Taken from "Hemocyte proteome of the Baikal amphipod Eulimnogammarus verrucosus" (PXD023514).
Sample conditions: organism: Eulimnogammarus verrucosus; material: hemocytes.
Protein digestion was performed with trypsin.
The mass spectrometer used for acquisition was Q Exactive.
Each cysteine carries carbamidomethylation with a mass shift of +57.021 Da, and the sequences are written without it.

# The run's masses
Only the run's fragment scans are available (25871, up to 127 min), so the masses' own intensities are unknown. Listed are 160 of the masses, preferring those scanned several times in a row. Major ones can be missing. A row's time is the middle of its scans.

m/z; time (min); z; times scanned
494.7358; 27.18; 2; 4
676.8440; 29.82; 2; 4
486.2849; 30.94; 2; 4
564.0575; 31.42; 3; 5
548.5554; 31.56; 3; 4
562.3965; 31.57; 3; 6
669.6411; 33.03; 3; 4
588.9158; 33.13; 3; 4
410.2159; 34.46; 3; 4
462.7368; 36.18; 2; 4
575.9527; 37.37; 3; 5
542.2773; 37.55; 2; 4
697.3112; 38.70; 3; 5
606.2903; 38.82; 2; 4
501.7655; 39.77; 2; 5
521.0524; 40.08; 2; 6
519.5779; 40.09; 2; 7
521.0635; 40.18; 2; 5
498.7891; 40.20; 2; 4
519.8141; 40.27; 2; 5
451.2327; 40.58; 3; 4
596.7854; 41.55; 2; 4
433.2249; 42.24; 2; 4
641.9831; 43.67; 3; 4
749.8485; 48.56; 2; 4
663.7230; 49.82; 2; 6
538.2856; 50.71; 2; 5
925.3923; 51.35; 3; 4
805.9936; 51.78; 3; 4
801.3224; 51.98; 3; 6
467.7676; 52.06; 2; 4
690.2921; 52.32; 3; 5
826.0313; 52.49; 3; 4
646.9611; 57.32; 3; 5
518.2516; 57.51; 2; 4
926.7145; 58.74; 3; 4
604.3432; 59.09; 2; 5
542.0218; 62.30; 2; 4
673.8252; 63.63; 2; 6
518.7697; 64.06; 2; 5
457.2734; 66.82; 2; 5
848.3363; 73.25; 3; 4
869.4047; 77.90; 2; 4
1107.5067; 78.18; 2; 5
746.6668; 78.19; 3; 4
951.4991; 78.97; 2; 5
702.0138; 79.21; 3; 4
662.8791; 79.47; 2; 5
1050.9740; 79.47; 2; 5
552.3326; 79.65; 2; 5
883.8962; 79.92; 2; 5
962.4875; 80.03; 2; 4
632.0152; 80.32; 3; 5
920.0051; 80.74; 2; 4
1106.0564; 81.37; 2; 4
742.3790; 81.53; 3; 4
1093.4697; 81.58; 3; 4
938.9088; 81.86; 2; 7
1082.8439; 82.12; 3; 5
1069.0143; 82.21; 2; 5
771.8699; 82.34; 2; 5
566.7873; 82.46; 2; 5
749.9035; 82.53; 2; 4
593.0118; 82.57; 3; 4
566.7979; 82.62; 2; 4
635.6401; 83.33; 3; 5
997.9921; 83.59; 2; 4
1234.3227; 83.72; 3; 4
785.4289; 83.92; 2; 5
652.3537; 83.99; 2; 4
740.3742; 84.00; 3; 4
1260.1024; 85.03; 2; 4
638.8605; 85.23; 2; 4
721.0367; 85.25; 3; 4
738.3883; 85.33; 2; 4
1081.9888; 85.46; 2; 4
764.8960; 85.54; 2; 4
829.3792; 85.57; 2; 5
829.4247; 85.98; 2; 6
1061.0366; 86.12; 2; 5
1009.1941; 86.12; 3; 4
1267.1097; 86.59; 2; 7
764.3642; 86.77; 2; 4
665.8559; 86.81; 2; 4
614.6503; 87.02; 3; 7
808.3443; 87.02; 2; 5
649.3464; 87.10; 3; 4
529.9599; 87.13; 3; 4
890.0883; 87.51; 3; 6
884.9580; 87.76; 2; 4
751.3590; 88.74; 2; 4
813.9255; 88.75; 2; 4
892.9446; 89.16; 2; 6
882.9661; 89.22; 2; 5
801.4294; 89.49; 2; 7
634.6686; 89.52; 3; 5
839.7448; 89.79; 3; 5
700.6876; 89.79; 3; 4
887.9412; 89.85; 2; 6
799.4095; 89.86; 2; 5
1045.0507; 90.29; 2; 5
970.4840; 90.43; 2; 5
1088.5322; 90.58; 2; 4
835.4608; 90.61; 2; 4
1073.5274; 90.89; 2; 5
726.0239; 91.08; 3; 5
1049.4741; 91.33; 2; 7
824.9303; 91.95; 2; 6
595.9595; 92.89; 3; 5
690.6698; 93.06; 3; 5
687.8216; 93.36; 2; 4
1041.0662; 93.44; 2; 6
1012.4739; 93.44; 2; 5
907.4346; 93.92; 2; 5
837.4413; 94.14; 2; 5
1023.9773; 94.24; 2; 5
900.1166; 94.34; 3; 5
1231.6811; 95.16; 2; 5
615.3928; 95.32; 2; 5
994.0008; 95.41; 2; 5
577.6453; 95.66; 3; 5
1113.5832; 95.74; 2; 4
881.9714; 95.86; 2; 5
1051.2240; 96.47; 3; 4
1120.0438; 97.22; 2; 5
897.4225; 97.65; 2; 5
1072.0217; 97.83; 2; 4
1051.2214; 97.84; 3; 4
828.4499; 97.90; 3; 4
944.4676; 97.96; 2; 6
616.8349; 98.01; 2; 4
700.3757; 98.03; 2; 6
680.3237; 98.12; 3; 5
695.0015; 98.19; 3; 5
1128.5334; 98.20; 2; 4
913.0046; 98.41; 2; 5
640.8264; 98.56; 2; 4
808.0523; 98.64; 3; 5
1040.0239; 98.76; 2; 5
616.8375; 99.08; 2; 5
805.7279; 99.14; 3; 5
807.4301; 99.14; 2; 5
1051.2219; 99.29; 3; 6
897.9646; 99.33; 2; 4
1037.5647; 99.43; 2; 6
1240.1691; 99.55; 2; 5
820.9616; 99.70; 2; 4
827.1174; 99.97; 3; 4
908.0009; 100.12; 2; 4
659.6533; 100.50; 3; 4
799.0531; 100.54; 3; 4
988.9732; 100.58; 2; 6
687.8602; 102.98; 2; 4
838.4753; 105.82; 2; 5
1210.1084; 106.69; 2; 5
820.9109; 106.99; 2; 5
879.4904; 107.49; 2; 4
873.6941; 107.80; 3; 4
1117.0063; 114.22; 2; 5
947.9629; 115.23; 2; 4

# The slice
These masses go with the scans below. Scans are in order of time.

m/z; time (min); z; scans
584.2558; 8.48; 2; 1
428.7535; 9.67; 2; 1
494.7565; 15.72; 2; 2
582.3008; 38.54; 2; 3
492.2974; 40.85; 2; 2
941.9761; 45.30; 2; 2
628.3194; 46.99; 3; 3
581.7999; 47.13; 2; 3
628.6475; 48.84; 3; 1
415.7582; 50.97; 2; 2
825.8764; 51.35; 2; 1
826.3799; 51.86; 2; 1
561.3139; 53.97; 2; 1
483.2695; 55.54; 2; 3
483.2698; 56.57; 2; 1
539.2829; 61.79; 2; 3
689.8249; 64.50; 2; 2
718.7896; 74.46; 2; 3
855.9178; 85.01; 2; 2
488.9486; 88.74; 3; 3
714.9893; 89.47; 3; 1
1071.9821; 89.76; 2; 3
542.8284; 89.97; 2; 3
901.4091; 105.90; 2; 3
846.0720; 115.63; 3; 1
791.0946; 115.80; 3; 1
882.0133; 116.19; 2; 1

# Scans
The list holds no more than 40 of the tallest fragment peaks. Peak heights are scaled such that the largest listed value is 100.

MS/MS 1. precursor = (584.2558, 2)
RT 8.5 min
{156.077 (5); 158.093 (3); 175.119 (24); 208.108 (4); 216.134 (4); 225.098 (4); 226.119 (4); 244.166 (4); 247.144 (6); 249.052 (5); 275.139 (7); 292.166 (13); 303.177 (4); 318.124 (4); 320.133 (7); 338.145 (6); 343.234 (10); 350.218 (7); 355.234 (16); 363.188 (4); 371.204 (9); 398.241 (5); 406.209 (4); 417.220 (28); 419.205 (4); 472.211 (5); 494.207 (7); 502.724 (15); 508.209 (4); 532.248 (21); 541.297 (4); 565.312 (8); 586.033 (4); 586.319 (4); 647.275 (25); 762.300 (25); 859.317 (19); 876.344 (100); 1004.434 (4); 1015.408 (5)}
Fragment matches: 175.119 y1, 303.177 y2, 417.220 y3, 532.248 y4, 647.275 y5, 762.300 y6, 876.344 y7, 1004.434 y8, 502.724 y8 2+, 292.166 b2, 406.209 b3, 158.093 y1-NH3, 859.317 y7-NH3, 494.207 y8-NH3 2+, 275.139 b2-NH3
Assignment: YKNDDDNQR (almost certain, 99%)

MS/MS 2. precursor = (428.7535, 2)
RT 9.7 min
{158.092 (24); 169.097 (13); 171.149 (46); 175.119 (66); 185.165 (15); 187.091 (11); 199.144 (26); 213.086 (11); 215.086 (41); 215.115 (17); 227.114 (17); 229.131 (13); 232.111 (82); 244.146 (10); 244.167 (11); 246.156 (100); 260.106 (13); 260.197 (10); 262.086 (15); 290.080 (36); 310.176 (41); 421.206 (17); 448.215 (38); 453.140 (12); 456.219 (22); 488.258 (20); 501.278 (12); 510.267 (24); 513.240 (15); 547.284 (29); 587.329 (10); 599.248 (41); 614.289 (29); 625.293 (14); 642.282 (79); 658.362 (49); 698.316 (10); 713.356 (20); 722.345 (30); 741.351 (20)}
Fragment matches: no assignments
Assignment: unidentified

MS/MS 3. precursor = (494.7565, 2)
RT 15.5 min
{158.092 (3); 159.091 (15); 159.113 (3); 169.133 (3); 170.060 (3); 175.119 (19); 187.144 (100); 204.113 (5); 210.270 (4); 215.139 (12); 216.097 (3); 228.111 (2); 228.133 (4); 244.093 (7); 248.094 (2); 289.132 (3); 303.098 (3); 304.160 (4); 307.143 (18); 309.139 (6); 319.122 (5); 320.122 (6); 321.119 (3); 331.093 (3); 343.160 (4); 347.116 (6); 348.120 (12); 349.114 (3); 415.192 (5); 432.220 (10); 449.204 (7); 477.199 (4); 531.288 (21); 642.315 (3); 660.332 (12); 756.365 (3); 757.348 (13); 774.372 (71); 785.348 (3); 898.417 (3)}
Fragment matches: 175.119 y1, 304.160 y2, 432.220 y3, 531.288 y4, 660.332 y5, 774.372 y6, 215.139 b2, 158.092 y1-NH3, 415.192 y3-NH3, 642.315 y5-H2O, 756.365 y6-H2O, 757.348 y6-NH3, 187.144 a2, 216.097 internal NE-CO, 228.133 internal LN, 244.093 internal NE, 343.160 internal NEV
Assignment: TLNEVQER (almost certain, 99%)

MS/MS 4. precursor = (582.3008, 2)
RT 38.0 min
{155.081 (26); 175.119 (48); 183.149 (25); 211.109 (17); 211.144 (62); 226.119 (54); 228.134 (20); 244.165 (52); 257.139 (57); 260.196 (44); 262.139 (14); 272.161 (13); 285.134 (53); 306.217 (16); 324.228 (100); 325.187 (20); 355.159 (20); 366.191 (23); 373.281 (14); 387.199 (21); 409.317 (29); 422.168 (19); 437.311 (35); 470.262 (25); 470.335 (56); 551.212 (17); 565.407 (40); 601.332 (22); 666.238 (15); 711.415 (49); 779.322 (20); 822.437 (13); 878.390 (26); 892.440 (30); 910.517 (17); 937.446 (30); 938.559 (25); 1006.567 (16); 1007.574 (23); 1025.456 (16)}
Fragment matches: 175.119 y1, 387.199 y3, 601.332 y5
Assignment: ASESSVTIPDR at M+2 (less likely, 25%) / TGIASTYPEPK (less likely, 10%)
Different peptides fit this precursor.

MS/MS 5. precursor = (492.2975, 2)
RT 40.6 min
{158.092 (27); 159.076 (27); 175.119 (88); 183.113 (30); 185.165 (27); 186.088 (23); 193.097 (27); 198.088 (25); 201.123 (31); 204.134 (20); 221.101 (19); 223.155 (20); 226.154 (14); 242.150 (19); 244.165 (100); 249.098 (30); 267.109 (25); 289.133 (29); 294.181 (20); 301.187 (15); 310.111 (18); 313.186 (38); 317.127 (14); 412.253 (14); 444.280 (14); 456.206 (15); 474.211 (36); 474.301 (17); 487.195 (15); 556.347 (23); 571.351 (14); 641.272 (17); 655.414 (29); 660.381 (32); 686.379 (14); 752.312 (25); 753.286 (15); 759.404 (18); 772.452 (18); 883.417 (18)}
Fragment matches: 244.165 y2, 556.347 y6, 655.414 y7, 159.076 b2, 226.154 y2-H2O, 198.088 b3-H2O, 242.150 internal VAA, 313.186 internal VAAA
Assignment: GTGIVAAAVPK (highly likely, 90%)

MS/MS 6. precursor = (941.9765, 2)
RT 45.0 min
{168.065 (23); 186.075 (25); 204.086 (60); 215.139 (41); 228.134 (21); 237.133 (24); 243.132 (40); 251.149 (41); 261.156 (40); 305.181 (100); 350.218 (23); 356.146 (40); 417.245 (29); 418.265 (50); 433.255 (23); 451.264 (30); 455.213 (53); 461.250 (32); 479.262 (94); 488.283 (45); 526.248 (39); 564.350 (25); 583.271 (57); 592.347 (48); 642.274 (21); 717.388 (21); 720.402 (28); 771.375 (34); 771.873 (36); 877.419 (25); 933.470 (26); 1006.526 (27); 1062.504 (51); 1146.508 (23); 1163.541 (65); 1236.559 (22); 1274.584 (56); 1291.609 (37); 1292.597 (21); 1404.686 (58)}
Fragment matches: 305.181 y3, 418.265 y4, 717.388 y7, 877.419 y8, 1062.504 y10, 1163.541 y11, 1291.609 y12, 1404.686 y13, 771.375 y14 2+, 243.132 b2, 479.262 b4, 592.347 b5, 720.402 b6, 1006.526 b9, 1146.508 y11-NH3, 1274.584 y12-NH3, 461.250 b4-H2O, 215.139 a2, 451.264 a4, 564.350 a5, 933.470 precursor-NH3 2+, 237.133 internal VH, 251.149 internal HL, 350.218 internal IVH, 771.873 y14 2+ isotope
Assignment: EIVHLQTGQCGNQIGTK (almost certain, 99%)

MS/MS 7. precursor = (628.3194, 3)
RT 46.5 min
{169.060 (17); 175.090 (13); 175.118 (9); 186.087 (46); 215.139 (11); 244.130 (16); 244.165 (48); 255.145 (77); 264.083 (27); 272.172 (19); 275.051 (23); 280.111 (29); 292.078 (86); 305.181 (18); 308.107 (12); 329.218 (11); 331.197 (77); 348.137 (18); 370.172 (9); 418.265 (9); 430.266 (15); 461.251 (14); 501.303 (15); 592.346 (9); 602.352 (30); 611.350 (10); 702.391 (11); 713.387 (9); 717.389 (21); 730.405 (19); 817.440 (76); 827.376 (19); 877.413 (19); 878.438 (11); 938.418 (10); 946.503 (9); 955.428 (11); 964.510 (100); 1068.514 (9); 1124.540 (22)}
The same neutral mass as scan 6, at another charge. Shared peaks include scan 6's b5, y3, y4, y7 and y8.
Fragment matches: 305.181 y3, 418.265 y4, 717.389 y7, 877.413 y8, 592.346 b5, 461.251 b4-H2O, 702.391 b6-H2O, 215.139 a2
Assignment: EIVHLQTGQCGNQIGTK (highly likely, 90%)

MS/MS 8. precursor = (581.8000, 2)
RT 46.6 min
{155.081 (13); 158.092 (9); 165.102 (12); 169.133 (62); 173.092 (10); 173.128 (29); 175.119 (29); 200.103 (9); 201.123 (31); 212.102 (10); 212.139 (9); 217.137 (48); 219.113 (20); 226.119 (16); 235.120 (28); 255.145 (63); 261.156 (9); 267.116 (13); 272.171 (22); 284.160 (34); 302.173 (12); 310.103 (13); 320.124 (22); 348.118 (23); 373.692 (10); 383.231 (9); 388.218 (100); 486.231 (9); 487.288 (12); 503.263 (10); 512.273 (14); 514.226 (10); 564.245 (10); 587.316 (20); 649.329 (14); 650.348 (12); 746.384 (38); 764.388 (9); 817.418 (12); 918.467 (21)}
Fragment matches: 388.218 y4, 487.288 y5, 650.348 y6, 764.388 y7, 918.467 y9, 746.384 y7-H2O, 373.692 y7-H2O 2+, 217.137 a2
Assignment: IMGPNYVPGSK (almost certain, 99%)

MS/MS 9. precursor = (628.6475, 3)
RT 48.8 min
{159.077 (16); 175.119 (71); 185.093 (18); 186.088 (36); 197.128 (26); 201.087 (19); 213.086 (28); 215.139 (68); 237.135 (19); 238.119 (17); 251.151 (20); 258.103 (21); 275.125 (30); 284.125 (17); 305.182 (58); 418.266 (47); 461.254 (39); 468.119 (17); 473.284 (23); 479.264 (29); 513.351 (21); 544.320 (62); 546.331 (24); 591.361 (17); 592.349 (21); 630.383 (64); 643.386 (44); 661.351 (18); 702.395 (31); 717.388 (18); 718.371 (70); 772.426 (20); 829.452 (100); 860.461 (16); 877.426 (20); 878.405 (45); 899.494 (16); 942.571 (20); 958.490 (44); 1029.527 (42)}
Compared with scan 6, this peptide measures about 0.98 Da heavier. Recurring here: that scan's b4, b5, y3 and y4. Shifted by that mass: that scan's y7 to 718.371, y8 to 878.405.
Fragment matches: 305.182 y3, 418.266 y4, 546.331 y5, 661.351 y6, 718.371 y7, 878.405 y8, 479.264 b4, 592.349 b5, 461.254 b4-H2O, 702.395 b6-H2O, 860.461 b8-H2O, 215.139 a2
Assignment: EIVHLQTGQCGN[Deamidated]QIGTK (almost certain, 98%)

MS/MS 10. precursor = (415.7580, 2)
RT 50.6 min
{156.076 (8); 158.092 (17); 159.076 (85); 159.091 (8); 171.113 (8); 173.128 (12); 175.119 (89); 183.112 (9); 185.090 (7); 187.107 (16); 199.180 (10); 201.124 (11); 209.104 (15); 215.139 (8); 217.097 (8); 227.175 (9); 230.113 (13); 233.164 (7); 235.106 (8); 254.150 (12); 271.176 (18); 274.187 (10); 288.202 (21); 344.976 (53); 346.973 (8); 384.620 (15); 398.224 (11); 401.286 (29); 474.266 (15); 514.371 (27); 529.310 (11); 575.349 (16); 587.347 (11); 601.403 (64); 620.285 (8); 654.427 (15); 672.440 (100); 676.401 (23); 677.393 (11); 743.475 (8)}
Fragment matches: 175.119 y1, 288.202 y2, 401.286 y3, 514.371 y4, 601.403 y5, 672.440 y6, 743.475 y7, 159.076 b2, 230.113 b3, 158.092 y1-NH3, 271.176 y2-NH3, 654.427 y6-H2O, 173.128 internal SI-CO, 183.112 internal SI-H2O, 199.180 internal II-CO, 201.124 internal SI, 227.175 internal II
Assignment: SAASIILR (almost certain, 98%)

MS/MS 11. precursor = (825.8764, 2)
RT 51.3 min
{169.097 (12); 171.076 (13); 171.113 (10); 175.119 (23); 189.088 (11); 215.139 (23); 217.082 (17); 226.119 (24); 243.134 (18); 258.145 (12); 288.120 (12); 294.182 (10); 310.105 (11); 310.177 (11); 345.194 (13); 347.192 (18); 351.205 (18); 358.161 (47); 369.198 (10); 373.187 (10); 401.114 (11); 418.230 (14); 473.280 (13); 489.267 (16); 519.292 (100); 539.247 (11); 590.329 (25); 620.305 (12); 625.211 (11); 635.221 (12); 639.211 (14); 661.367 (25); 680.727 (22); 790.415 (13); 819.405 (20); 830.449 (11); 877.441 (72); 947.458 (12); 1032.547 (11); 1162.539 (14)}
Fragment matches: 347.192 y3, 418.230 y4, 489.267 y5, 620.305 y6, 819.405 y8, 947.458 y9, 1162.539 y11, 243.134 b2, 358.161 b3, 258.145 y2-H2O, 215.139 a2
Assignment: IEDMSQQAQMAAAEK (almost certain, 99%)

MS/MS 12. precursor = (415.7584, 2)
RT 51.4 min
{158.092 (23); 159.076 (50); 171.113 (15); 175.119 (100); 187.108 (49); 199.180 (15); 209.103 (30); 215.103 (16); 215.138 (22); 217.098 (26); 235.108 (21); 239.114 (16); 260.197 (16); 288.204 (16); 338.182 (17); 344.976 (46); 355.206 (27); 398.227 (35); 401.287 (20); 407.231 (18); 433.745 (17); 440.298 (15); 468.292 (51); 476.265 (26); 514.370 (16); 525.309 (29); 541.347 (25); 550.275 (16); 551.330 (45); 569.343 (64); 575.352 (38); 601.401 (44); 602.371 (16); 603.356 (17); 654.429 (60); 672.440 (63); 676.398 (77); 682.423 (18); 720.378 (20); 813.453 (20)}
Same precursor as scan 10. Recurring here: that scan's b2, y1, y2, y3, y4, y5 and y6.
Fragment matches: 175.119 y1, 288.204 y2, 401.287 y3, 514.370 y4, 601.401 y5, 672.440 y6, 159.076 b2, 158.092 y1-NH3, 654.429 y6-H2O
Assignment: SAASIILR (highly likely, 95%)

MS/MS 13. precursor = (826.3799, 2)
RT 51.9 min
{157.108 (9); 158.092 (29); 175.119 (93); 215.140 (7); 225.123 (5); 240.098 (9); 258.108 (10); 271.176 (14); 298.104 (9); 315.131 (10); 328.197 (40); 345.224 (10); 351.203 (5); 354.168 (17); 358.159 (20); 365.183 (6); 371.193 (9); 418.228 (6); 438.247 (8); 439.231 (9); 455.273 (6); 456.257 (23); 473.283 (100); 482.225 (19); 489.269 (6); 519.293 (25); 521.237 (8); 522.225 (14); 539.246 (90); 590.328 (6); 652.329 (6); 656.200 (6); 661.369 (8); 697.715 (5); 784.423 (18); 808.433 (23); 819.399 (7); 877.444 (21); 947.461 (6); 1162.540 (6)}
Fragment matches: 418.228 y4, 489.269 y5, 819.399 y8, 947.461 y9, 1162.540 y11, 358.159 b3, 225.123 b2-H2O, 215.140 a2
Assignment: IEDMSQQAQMAAAEK at M+1 (highly likely, 90%)

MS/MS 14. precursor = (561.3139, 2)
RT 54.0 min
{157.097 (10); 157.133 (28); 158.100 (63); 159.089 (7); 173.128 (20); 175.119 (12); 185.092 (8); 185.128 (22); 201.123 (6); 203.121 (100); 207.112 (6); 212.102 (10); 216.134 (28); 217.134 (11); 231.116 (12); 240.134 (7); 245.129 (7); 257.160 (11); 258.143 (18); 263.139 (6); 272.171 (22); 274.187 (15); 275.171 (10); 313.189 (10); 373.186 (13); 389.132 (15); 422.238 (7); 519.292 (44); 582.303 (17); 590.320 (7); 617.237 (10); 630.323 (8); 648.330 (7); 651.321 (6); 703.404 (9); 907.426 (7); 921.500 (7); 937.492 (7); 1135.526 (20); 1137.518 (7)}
Fragment matches: 590.320 y5, 703.404 y6, 937.492 y8, 185.128 b2, 258.143 y2-H2O, 157.133 a2
Assignment: LAAYINSIEK (highly likely, 90%)

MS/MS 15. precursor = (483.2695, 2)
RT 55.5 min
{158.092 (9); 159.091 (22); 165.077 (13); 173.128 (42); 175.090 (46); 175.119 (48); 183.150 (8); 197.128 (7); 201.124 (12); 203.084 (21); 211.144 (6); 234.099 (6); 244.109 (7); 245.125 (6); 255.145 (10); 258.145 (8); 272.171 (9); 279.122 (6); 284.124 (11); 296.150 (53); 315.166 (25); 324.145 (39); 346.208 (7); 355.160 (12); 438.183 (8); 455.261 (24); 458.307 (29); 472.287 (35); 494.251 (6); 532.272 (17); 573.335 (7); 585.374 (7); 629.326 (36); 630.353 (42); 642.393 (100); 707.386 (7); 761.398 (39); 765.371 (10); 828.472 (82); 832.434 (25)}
Fragment matches: 175.119 y1, 472.287 y4, 585.374 y5, 642.393 y6, 828.472 y7, 324.145 b2, 494.251 b4, 158.092 y1-NH3, 245.125 y2-NH3, 455.261 y4-NH3, 173.128 internal LS-CO, 183.150 internal IP-CO, 201.124 internal LS, 211.144 internal IP, 244.109 internal WG, 159.091 imm. W
Assignment: HWGIPLSR (almost certain, 99%)

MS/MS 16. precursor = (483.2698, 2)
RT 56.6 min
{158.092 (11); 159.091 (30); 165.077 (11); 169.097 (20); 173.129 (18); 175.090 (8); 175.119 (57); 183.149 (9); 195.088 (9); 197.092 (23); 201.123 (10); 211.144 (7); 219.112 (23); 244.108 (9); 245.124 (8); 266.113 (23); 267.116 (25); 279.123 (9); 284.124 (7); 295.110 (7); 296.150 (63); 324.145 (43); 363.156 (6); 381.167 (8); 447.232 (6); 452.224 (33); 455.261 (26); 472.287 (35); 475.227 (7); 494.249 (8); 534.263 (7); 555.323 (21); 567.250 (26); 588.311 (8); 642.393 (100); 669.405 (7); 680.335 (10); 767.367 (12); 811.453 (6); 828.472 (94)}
Same precursor as scan 15. Shared peaks include that scan's b2, b4, y1, y4, y6 and y7.
Fragment matches: 175.119 y1, 472.287 y4, 642.393 y6, 828.472 y7, 324.145 b2, 381.167 b3, 494.249 b4, 158.092 y1-NH3, 245.124 y2-NH3, 455.261 y4-NH3, 811.453 y7-NH3, 363.156 b3-H2O, 173.129 internal LS-CO, 183.149 internal IP-CO, 201.123 internal LS, 211.144 internal IP, 244.108 internal WG, 159.091 imm. W
Assignment: HWGIPLSR (almost certain, 99%)

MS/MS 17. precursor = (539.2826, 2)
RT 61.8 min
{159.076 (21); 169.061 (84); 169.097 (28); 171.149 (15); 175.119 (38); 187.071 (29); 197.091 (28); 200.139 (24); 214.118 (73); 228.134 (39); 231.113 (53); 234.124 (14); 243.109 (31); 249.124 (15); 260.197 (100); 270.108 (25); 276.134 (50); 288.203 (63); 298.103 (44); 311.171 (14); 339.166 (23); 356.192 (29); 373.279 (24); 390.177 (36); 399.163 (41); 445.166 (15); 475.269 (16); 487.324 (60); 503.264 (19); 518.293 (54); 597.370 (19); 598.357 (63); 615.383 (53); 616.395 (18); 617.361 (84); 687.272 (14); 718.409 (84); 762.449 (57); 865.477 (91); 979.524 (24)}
Fragment matches: 260.197 y2, 373.279 y3, 487.324 y4, 615.383 y5, 762.449 y6, 187.071 b2, 598.357 y5-NH3, 169.061 b2-H2O, 298.103 b3-H2O, 687.272 b6-H2O, 159.076 a2, 356.192 internal QNI, 390.177 internal FQN, 503.264 internal FQNI
Assignment: EGEFQNILK (almost certain, 99%)

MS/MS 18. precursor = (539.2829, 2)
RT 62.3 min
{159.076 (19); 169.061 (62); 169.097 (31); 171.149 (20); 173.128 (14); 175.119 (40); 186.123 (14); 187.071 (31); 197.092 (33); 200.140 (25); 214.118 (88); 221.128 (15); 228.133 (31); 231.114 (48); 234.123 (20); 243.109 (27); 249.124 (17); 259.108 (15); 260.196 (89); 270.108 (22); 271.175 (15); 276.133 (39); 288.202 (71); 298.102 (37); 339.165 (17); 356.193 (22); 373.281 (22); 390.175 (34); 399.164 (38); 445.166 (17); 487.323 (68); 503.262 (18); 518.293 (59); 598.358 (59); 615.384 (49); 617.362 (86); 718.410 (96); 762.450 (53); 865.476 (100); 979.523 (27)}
Same precursor as scan 17. The peaks in common include scan 17's b2, y2, y3, y4, y5 and y6.
Fragment matches: 260.196 y2, 373.281 y3, 487.323 y4, 615.384 y5, 762.450 y6, 187.071 b2, 598.358 y5-NH3, 169.061 b2-H2O, 298.102 b3-H2O, 445.166 b4-H2O, 159.076 a2, 356.193 internal QNI, 390.175 internal FQN, 503.262 internal FQNI
Assignment: EGEFQNILK (almost certain, 99%)

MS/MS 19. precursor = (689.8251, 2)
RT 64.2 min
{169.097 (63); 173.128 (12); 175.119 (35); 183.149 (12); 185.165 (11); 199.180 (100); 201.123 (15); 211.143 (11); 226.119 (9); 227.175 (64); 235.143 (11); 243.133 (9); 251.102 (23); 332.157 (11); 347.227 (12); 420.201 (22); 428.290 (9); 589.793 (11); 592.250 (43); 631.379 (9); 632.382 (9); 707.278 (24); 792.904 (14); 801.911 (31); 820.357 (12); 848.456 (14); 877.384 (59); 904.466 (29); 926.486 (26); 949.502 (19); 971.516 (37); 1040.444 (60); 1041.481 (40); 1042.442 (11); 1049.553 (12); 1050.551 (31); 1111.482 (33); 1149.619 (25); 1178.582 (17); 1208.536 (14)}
Fragment matches: 175.119 y1, 420.201 y3, 592.250 y5, 707.278 y6, 820.357 y7, 877.384 y8, 1040.444 y9, 1111.482 y10, 1208.536 y11, 332.157 internal PAY
Assignment: GIPAYGLDGDNMR (almost certain, 99%)

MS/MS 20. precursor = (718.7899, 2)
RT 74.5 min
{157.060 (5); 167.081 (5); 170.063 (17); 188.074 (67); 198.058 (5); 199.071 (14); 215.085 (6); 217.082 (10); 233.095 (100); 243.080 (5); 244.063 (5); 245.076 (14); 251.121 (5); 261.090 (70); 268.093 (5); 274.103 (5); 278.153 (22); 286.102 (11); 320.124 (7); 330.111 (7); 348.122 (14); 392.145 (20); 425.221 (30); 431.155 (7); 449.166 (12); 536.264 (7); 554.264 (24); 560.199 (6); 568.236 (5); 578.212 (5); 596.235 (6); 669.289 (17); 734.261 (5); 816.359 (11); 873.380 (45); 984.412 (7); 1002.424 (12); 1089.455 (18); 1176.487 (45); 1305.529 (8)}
Fragment matches: 278.153 y2, 425.221 y3, 554.264 y4, 669.289 y5, 816.359 y6, 873.380 y7, 1002.424 y8, 1089.455 y9, 1176.487 y10, 1305.529 y11, 261.090 b2, 348.122 b3, 984.412 y8-H2O, 243.080 b2-H2O, 330.111 b3-H2O, 233.095 a2, 320.124 a3, 199.071 internal ES-H2O, 217.082 internal ES, 245.076 internal DE, 274.103 internal SEG, 392.145 internal FDE, 449.166 internal EGFD
Assignment: MESSEGFDEFMK (almost certain, 99%)

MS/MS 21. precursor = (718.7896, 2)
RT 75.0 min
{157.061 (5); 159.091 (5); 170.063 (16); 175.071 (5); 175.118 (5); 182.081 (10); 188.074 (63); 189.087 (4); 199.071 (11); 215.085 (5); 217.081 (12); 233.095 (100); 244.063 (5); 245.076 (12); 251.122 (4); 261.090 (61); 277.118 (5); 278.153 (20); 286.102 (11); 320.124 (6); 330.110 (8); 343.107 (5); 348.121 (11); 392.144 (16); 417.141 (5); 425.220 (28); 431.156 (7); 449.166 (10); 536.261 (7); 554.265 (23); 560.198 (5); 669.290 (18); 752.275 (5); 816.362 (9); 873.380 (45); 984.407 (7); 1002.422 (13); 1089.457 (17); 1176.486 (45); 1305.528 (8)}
Same precursor as scan 20. Recurring here: scan 20's y4, y5, y6, y7, y8, y9, y10 and y11.
Fragment matches: 278.153 y2, 425.220 y3, 554.265 y4, 669.290 y5, 816.362 y6, 873.380 y7, 1002.422 y8, 1089.457 y9, 1176.486 y10, 1305.528 y11, 261.090 b2, 348.121 b3, 984.407 y8-H2O, 330.110 b3-H2O, 417.141 b4-H2O, 233.095 a2, 320.124 a3, 157.061 internal SS-H2O, 175.071 internal SS, 189.087 internal ES-CO, 199.071 internal ES-H2O, 217.081 internal ES, 245.076 internal DE, 277.118 internal EF, 392.144 internal FDE, 449.166 internal EGFD
Assignment: MESSEGFDEFMK (almost certain, 99%)

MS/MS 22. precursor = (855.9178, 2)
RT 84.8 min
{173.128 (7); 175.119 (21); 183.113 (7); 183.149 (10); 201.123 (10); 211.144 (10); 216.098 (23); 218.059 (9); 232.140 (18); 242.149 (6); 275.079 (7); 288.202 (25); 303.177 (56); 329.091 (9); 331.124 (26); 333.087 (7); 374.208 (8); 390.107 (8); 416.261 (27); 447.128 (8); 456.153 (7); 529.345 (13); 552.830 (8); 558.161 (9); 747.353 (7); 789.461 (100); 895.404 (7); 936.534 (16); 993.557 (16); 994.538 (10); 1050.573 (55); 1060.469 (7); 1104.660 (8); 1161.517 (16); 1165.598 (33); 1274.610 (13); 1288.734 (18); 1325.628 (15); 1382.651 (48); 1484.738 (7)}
Fragment matches: 175.119 y1, 232.140 y2, 303.177 y3, 416.261 y4, 529.345 y5, 789.461 y7, 936.534 y8, 993.557 y9, 1050.573 y10, 1165.598 y11, 1325.628 y12, 1382.651 y13, 201.123 b2, 183.113 b2-H2O, 173.128 a2, 216.098 internal SQ, 218.059 internal GC, 242.149 internal IAG, 333.087 internal GCD, 374.208 internal PYL, 390.107 internal GCDG
Assignment: LSQGCDGGFPYLIAGR (almost certain, 99%)

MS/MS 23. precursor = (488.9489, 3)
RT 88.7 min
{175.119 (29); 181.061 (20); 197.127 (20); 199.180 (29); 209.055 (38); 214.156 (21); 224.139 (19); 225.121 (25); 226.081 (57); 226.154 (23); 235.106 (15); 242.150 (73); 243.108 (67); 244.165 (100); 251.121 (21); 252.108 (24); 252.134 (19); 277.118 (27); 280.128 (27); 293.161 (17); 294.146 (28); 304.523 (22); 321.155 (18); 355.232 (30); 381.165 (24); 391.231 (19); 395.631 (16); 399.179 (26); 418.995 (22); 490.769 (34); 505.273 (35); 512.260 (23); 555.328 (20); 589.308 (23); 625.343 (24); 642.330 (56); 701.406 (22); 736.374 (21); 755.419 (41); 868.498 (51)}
Fragment matches: 244.165 y2, 391.231 y3, 505.273 y4, 642.330 y5, 755.419 y6, 868.498 y7, 555.328 y9 2+, 243.108 b2, 226.154 y2-H2O, 226.081 b2-NH3, 355.232 internal QIL, 512.260 internal LHNF
Assignment: NQILQLLHNFPK (almost certain, 99%)

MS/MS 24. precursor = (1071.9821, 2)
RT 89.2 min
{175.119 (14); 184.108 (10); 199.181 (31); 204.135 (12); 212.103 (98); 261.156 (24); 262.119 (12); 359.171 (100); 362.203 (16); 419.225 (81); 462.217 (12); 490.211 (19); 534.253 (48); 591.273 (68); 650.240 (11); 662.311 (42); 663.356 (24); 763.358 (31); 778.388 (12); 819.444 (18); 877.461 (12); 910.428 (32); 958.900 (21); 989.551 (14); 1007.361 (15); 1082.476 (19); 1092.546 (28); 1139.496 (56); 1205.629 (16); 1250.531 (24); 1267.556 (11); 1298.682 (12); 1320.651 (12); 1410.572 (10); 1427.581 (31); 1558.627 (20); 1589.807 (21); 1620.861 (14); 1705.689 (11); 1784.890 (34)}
Fragment matches: 204.135 y2, 261.156 y3, 362.203 y4, 419.225 y5, 534.253 y6, 591.273 y7, 662.311 y8, 763.358 y9, 910.428 y10, 1082.476 y12, 1139.496 y13, 1267.556 y14, 1427.581 y15, 1558.627 y16, 1705.689 y17, 958.900 y19 2+, 1250.531 y14-NH3, 1410.572 y15-NH3, 199.181 a2, 184.108 internal PN-CO, 212.103 internal PN, 262.119 internal NF, 359.171 internal PNF, 490.211 internal PNFM, 650.240 internal PNFMC
Assignment: IIPNFMCQGGDFTAGN[Deamidated]GTGGK (almost certain, 99%)

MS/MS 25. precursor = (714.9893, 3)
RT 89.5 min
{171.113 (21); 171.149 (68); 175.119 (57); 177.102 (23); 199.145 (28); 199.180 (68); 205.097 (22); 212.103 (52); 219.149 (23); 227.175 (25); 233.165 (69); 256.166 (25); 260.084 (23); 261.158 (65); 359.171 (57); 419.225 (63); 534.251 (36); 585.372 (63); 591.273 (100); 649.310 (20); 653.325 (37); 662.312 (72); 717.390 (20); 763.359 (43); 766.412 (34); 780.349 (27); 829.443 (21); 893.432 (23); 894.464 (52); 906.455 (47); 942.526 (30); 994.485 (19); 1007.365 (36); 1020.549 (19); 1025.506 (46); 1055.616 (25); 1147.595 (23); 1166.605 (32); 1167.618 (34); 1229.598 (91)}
The same neutral mass as scan 24, at another charge and at about the same time. Recurring here: scan 24's y3, y5, y6, y7, y8 and y9.
Fragment matches: 261.158 y3, 419.225 y5, 534.251 y6, 591.273 y7, 662.312 y8, 763.359 y9, 227.175 b2, 199.180 a2, 359.171 internal PNF
Assignment: IIPNFMCQGGDFTAGN[Deamidated]GTGGK (highly likely, 90%)

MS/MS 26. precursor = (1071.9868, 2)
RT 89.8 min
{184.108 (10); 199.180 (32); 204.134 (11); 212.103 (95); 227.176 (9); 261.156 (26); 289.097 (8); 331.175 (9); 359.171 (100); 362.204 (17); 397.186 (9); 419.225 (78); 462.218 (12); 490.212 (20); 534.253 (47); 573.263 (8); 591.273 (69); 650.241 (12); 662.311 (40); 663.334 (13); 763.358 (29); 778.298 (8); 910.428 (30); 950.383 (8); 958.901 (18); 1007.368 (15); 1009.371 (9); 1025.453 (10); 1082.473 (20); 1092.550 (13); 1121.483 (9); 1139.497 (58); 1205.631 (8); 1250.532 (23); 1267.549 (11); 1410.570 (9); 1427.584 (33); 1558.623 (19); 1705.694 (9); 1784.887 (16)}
The same precursor as scan 24. Recurring here: scan 24's y10, y12, y13, y14, y15, y16, y17 and y19 2+.
Fragment matches: 204.134 y2, 261.156 y3, 362.204 y4, 419.225 y5, 534.253 y6, 591.273 y7, 662.311 y8, 763.358 y9, 910.428 y10, 1025.453 y11, 1082.473 y12, 1139.497 y13, 1267.549 y14, 1427.584 y15, 1558.623 y16, 1705.694 y17, 958.901 y19 2+, 227.176 b2, 573.263 y7-H2O, 1121.483 y13-H2O, 1250.532 y14-NH3, 1410.570 y15-NH3, 950.383 y19-NH3 2+, 199.180 a2, 184.108 internal PN-CO, 212.103 internal PN, 289.097 internal CQ, 359.171 internal PNF, 490.212 internal PNFM, 650.241 internal PNFMC, 778.298 internal PNFMCQ
Assignment: IIPNFMCQGGDFTAGN[Deamidated]GTGGK (almost certain, 99%)

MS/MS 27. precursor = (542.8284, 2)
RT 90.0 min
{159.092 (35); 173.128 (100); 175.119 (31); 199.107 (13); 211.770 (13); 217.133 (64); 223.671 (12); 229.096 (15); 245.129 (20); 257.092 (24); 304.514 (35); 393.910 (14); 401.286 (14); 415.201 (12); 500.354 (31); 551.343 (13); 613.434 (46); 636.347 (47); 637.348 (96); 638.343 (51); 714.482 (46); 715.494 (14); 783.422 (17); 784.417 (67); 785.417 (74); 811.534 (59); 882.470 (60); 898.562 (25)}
Fragment matches: 175.119 y1, 401.286 y3, 500.354 y4, 613.434 y5, 714.482 y6, 811.534 y7, 898.562 y8, 159.092 imm. W
Assignment: WSPTLVLLR (almost certain, 99%)

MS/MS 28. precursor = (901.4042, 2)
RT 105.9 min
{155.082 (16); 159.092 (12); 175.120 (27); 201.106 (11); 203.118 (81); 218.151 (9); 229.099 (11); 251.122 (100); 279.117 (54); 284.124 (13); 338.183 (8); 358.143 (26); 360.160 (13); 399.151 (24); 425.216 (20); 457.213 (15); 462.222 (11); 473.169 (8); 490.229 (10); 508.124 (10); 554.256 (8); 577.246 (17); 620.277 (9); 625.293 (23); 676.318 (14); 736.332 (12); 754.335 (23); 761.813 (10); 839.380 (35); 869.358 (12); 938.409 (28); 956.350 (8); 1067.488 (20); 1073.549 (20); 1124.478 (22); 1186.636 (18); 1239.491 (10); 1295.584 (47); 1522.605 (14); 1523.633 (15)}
Fragment matches: 218.151 y2, 462.222 y4, 577.246 y5, 676.318 y6, 839.380 y7, 1067.488 y9, 1295.584 y11, 279.117 b2, 251.122 a2, 358.143 internal PME, 360.160 internal MLD, 457.213 internal MLDP, 473.169 internal DPME, 620.277 internal PMEVY
Assignment: FMLDPMEVYVDDEAK (almost certain, 99%)

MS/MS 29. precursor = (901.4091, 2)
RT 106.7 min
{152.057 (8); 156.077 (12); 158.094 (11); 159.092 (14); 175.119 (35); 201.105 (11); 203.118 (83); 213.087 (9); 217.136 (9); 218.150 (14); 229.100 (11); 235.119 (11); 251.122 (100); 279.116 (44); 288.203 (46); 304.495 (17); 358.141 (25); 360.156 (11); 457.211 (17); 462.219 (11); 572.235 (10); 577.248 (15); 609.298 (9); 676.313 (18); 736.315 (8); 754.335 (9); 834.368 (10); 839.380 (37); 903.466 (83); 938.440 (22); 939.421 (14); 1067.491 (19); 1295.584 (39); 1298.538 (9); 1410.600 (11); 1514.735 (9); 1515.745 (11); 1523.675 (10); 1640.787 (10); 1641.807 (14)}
Same precursor as scan 28. The peaks in common include that scan's b2, y2, y4, y5, y6, y7, y9 and y11.
Fragment matches: 218.150 y2, 462.219 y4, 577.248 y5, 676.313 y6, 839.380 y7, 938.440 y8, 1067.491 y9, 1295.584 y11, 1410.600 y12, 1523.675 y13, 279.116 b2, 251.122 a2, 358.141 internal PME, 360.156 internal MLD, 457.211 internal MLDP
Assignment: FMLDPMEVYVDDEAK (almost certain, 99%)

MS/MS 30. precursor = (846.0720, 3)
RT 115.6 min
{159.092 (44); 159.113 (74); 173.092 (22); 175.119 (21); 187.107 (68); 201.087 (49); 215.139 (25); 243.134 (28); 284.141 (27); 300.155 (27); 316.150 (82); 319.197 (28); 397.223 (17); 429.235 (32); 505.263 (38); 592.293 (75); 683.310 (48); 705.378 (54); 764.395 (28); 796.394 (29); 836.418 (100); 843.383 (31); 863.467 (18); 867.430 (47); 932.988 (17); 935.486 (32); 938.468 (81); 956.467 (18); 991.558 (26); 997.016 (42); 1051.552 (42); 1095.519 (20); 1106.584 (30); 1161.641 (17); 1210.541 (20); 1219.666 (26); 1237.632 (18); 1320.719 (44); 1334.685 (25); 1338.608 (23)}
Fragment matches: 319.197 y3, 505.263 y5, 592.293 y6, 705.378 y7, 836.418 y8, 935.486 y9, 1095.519 y10, 1210.541 y11, 1338.608 y13, 201.087 b2, 300.155 b3, 843.383 b9, 956.467 b10, 173.092 a2, 159.113 internal VS-CO, 187.107 internal VS, 215.139 internal LE-CO, 243.134 internal LE, 316.150 internal EVS
Assignment: AEVSDVGNAILEGADCVMLSGETAK (almost certain, 99%)

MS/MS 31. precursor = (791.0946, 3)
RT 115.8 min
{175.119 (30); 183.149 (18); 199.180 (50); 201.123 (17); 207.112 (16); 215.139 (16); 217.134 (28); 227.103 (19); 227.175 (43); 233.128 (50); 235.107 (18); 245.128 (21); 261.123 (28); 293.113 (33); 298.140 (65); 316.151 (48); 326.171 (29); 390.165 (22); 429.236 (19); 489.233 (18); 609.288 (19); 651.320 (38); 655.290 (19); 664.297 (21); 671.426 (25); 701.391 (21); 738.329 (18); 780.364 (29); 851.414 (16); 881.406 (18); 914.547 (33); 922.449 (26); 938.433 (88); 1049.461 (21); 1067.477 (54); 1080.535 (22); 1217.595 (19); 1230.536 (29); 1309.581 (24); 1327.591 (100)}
Fragment matches: 175.119 y1, 701.391 y6, 1080.535 y9, 1217.595 y10, 609.288 y10 2+, 227.175 b2, 199.180 a2
Assignment: LILPFLDVELHTYDLGIENR at M+1 (more likely than not, 80%)

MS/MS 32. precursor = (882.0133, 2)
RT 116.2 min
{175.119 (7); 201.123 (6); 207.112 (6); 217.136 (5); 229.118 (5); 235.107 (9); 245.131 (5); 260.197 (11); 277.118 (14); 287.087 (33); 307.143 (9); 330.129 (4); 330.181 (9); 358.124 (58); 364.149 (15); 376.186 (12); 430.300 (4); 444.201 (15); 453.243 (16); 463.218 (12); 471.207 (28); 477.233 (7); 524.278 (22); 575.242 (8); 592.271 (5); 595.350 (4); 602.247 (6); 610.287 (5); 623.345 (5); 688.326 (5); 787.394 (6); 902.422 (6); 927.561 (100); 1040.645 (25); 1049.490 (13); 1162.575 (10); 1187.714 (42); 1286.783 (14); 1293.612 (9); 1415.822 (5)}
Fragment matches: 175.119 y1, 927.561 y8, 1040.645 y9, 1187.714 y10, 1286.783 y11, 1415.822 y12, 201.123 b2, 477.233 b4, 330.181 b3-H2O, 364.149 internal SFE, 376.186 internal FEV, 463.218 internal SFEV
Assignment: ISFEVFLPILQTISR (almost certain, 99%)

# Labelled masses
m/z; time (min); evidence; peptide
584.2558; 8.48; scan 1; YKNDDDNQR
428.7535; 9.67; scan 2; unknown
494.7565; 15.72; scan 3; TLNEVQER
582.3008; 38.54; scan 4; ASESSVTIPDR at M+2 (only a guess)
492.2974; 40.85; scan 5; GTGIVAAAVPK
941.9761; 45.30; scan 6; EIVHLQTGQCGNQIGTK
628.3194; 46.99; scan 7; EIVHLQTGQCGNQIGTK
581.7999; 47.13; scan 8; IMGPNYVPGSK
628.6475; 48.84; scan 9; EIVHLQTGQCGN[Deamidated]QIGTK
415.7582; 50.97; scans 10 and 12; SAASIILR
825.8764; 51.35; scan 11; IEDMSQQAQMAAAEK
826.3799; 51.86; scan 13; IEDMSQQAQMAAAEK at M+1
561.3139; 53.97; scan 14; LAAYINSIEK
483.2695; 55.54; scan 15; HWGIPLSR
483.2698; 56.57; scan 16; HWGIPLSR
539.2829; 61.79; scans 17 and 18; EGEFQNILK
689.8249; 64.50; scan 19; GIPAYGLDGDNMR
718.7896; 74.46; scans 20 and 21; MESSEGFDEFMK
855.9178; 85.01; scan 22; LSQGCDGGFPYLIAGR
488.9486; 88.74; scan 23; NQILQLLHNFPK
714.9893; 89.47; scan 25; IIPNFMCQGGDFTAGN[Deamidated]GTGGK
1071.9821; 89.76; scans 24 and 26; IIPNFMCQGGDFTAGN[Deamidated]GTGGK
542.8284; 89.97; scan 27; WSPTLVLLR
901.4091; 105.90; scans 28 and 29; FMLDPMEVYVDDEAK
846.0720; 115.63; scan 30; AEVSDVGNAILEGADCVMLSGETAK
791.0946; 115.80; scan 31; LILPFLDVELHTYDLGIENR at M+1 (uncertain)
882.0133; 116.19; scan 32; ISFEVFLPILQTISR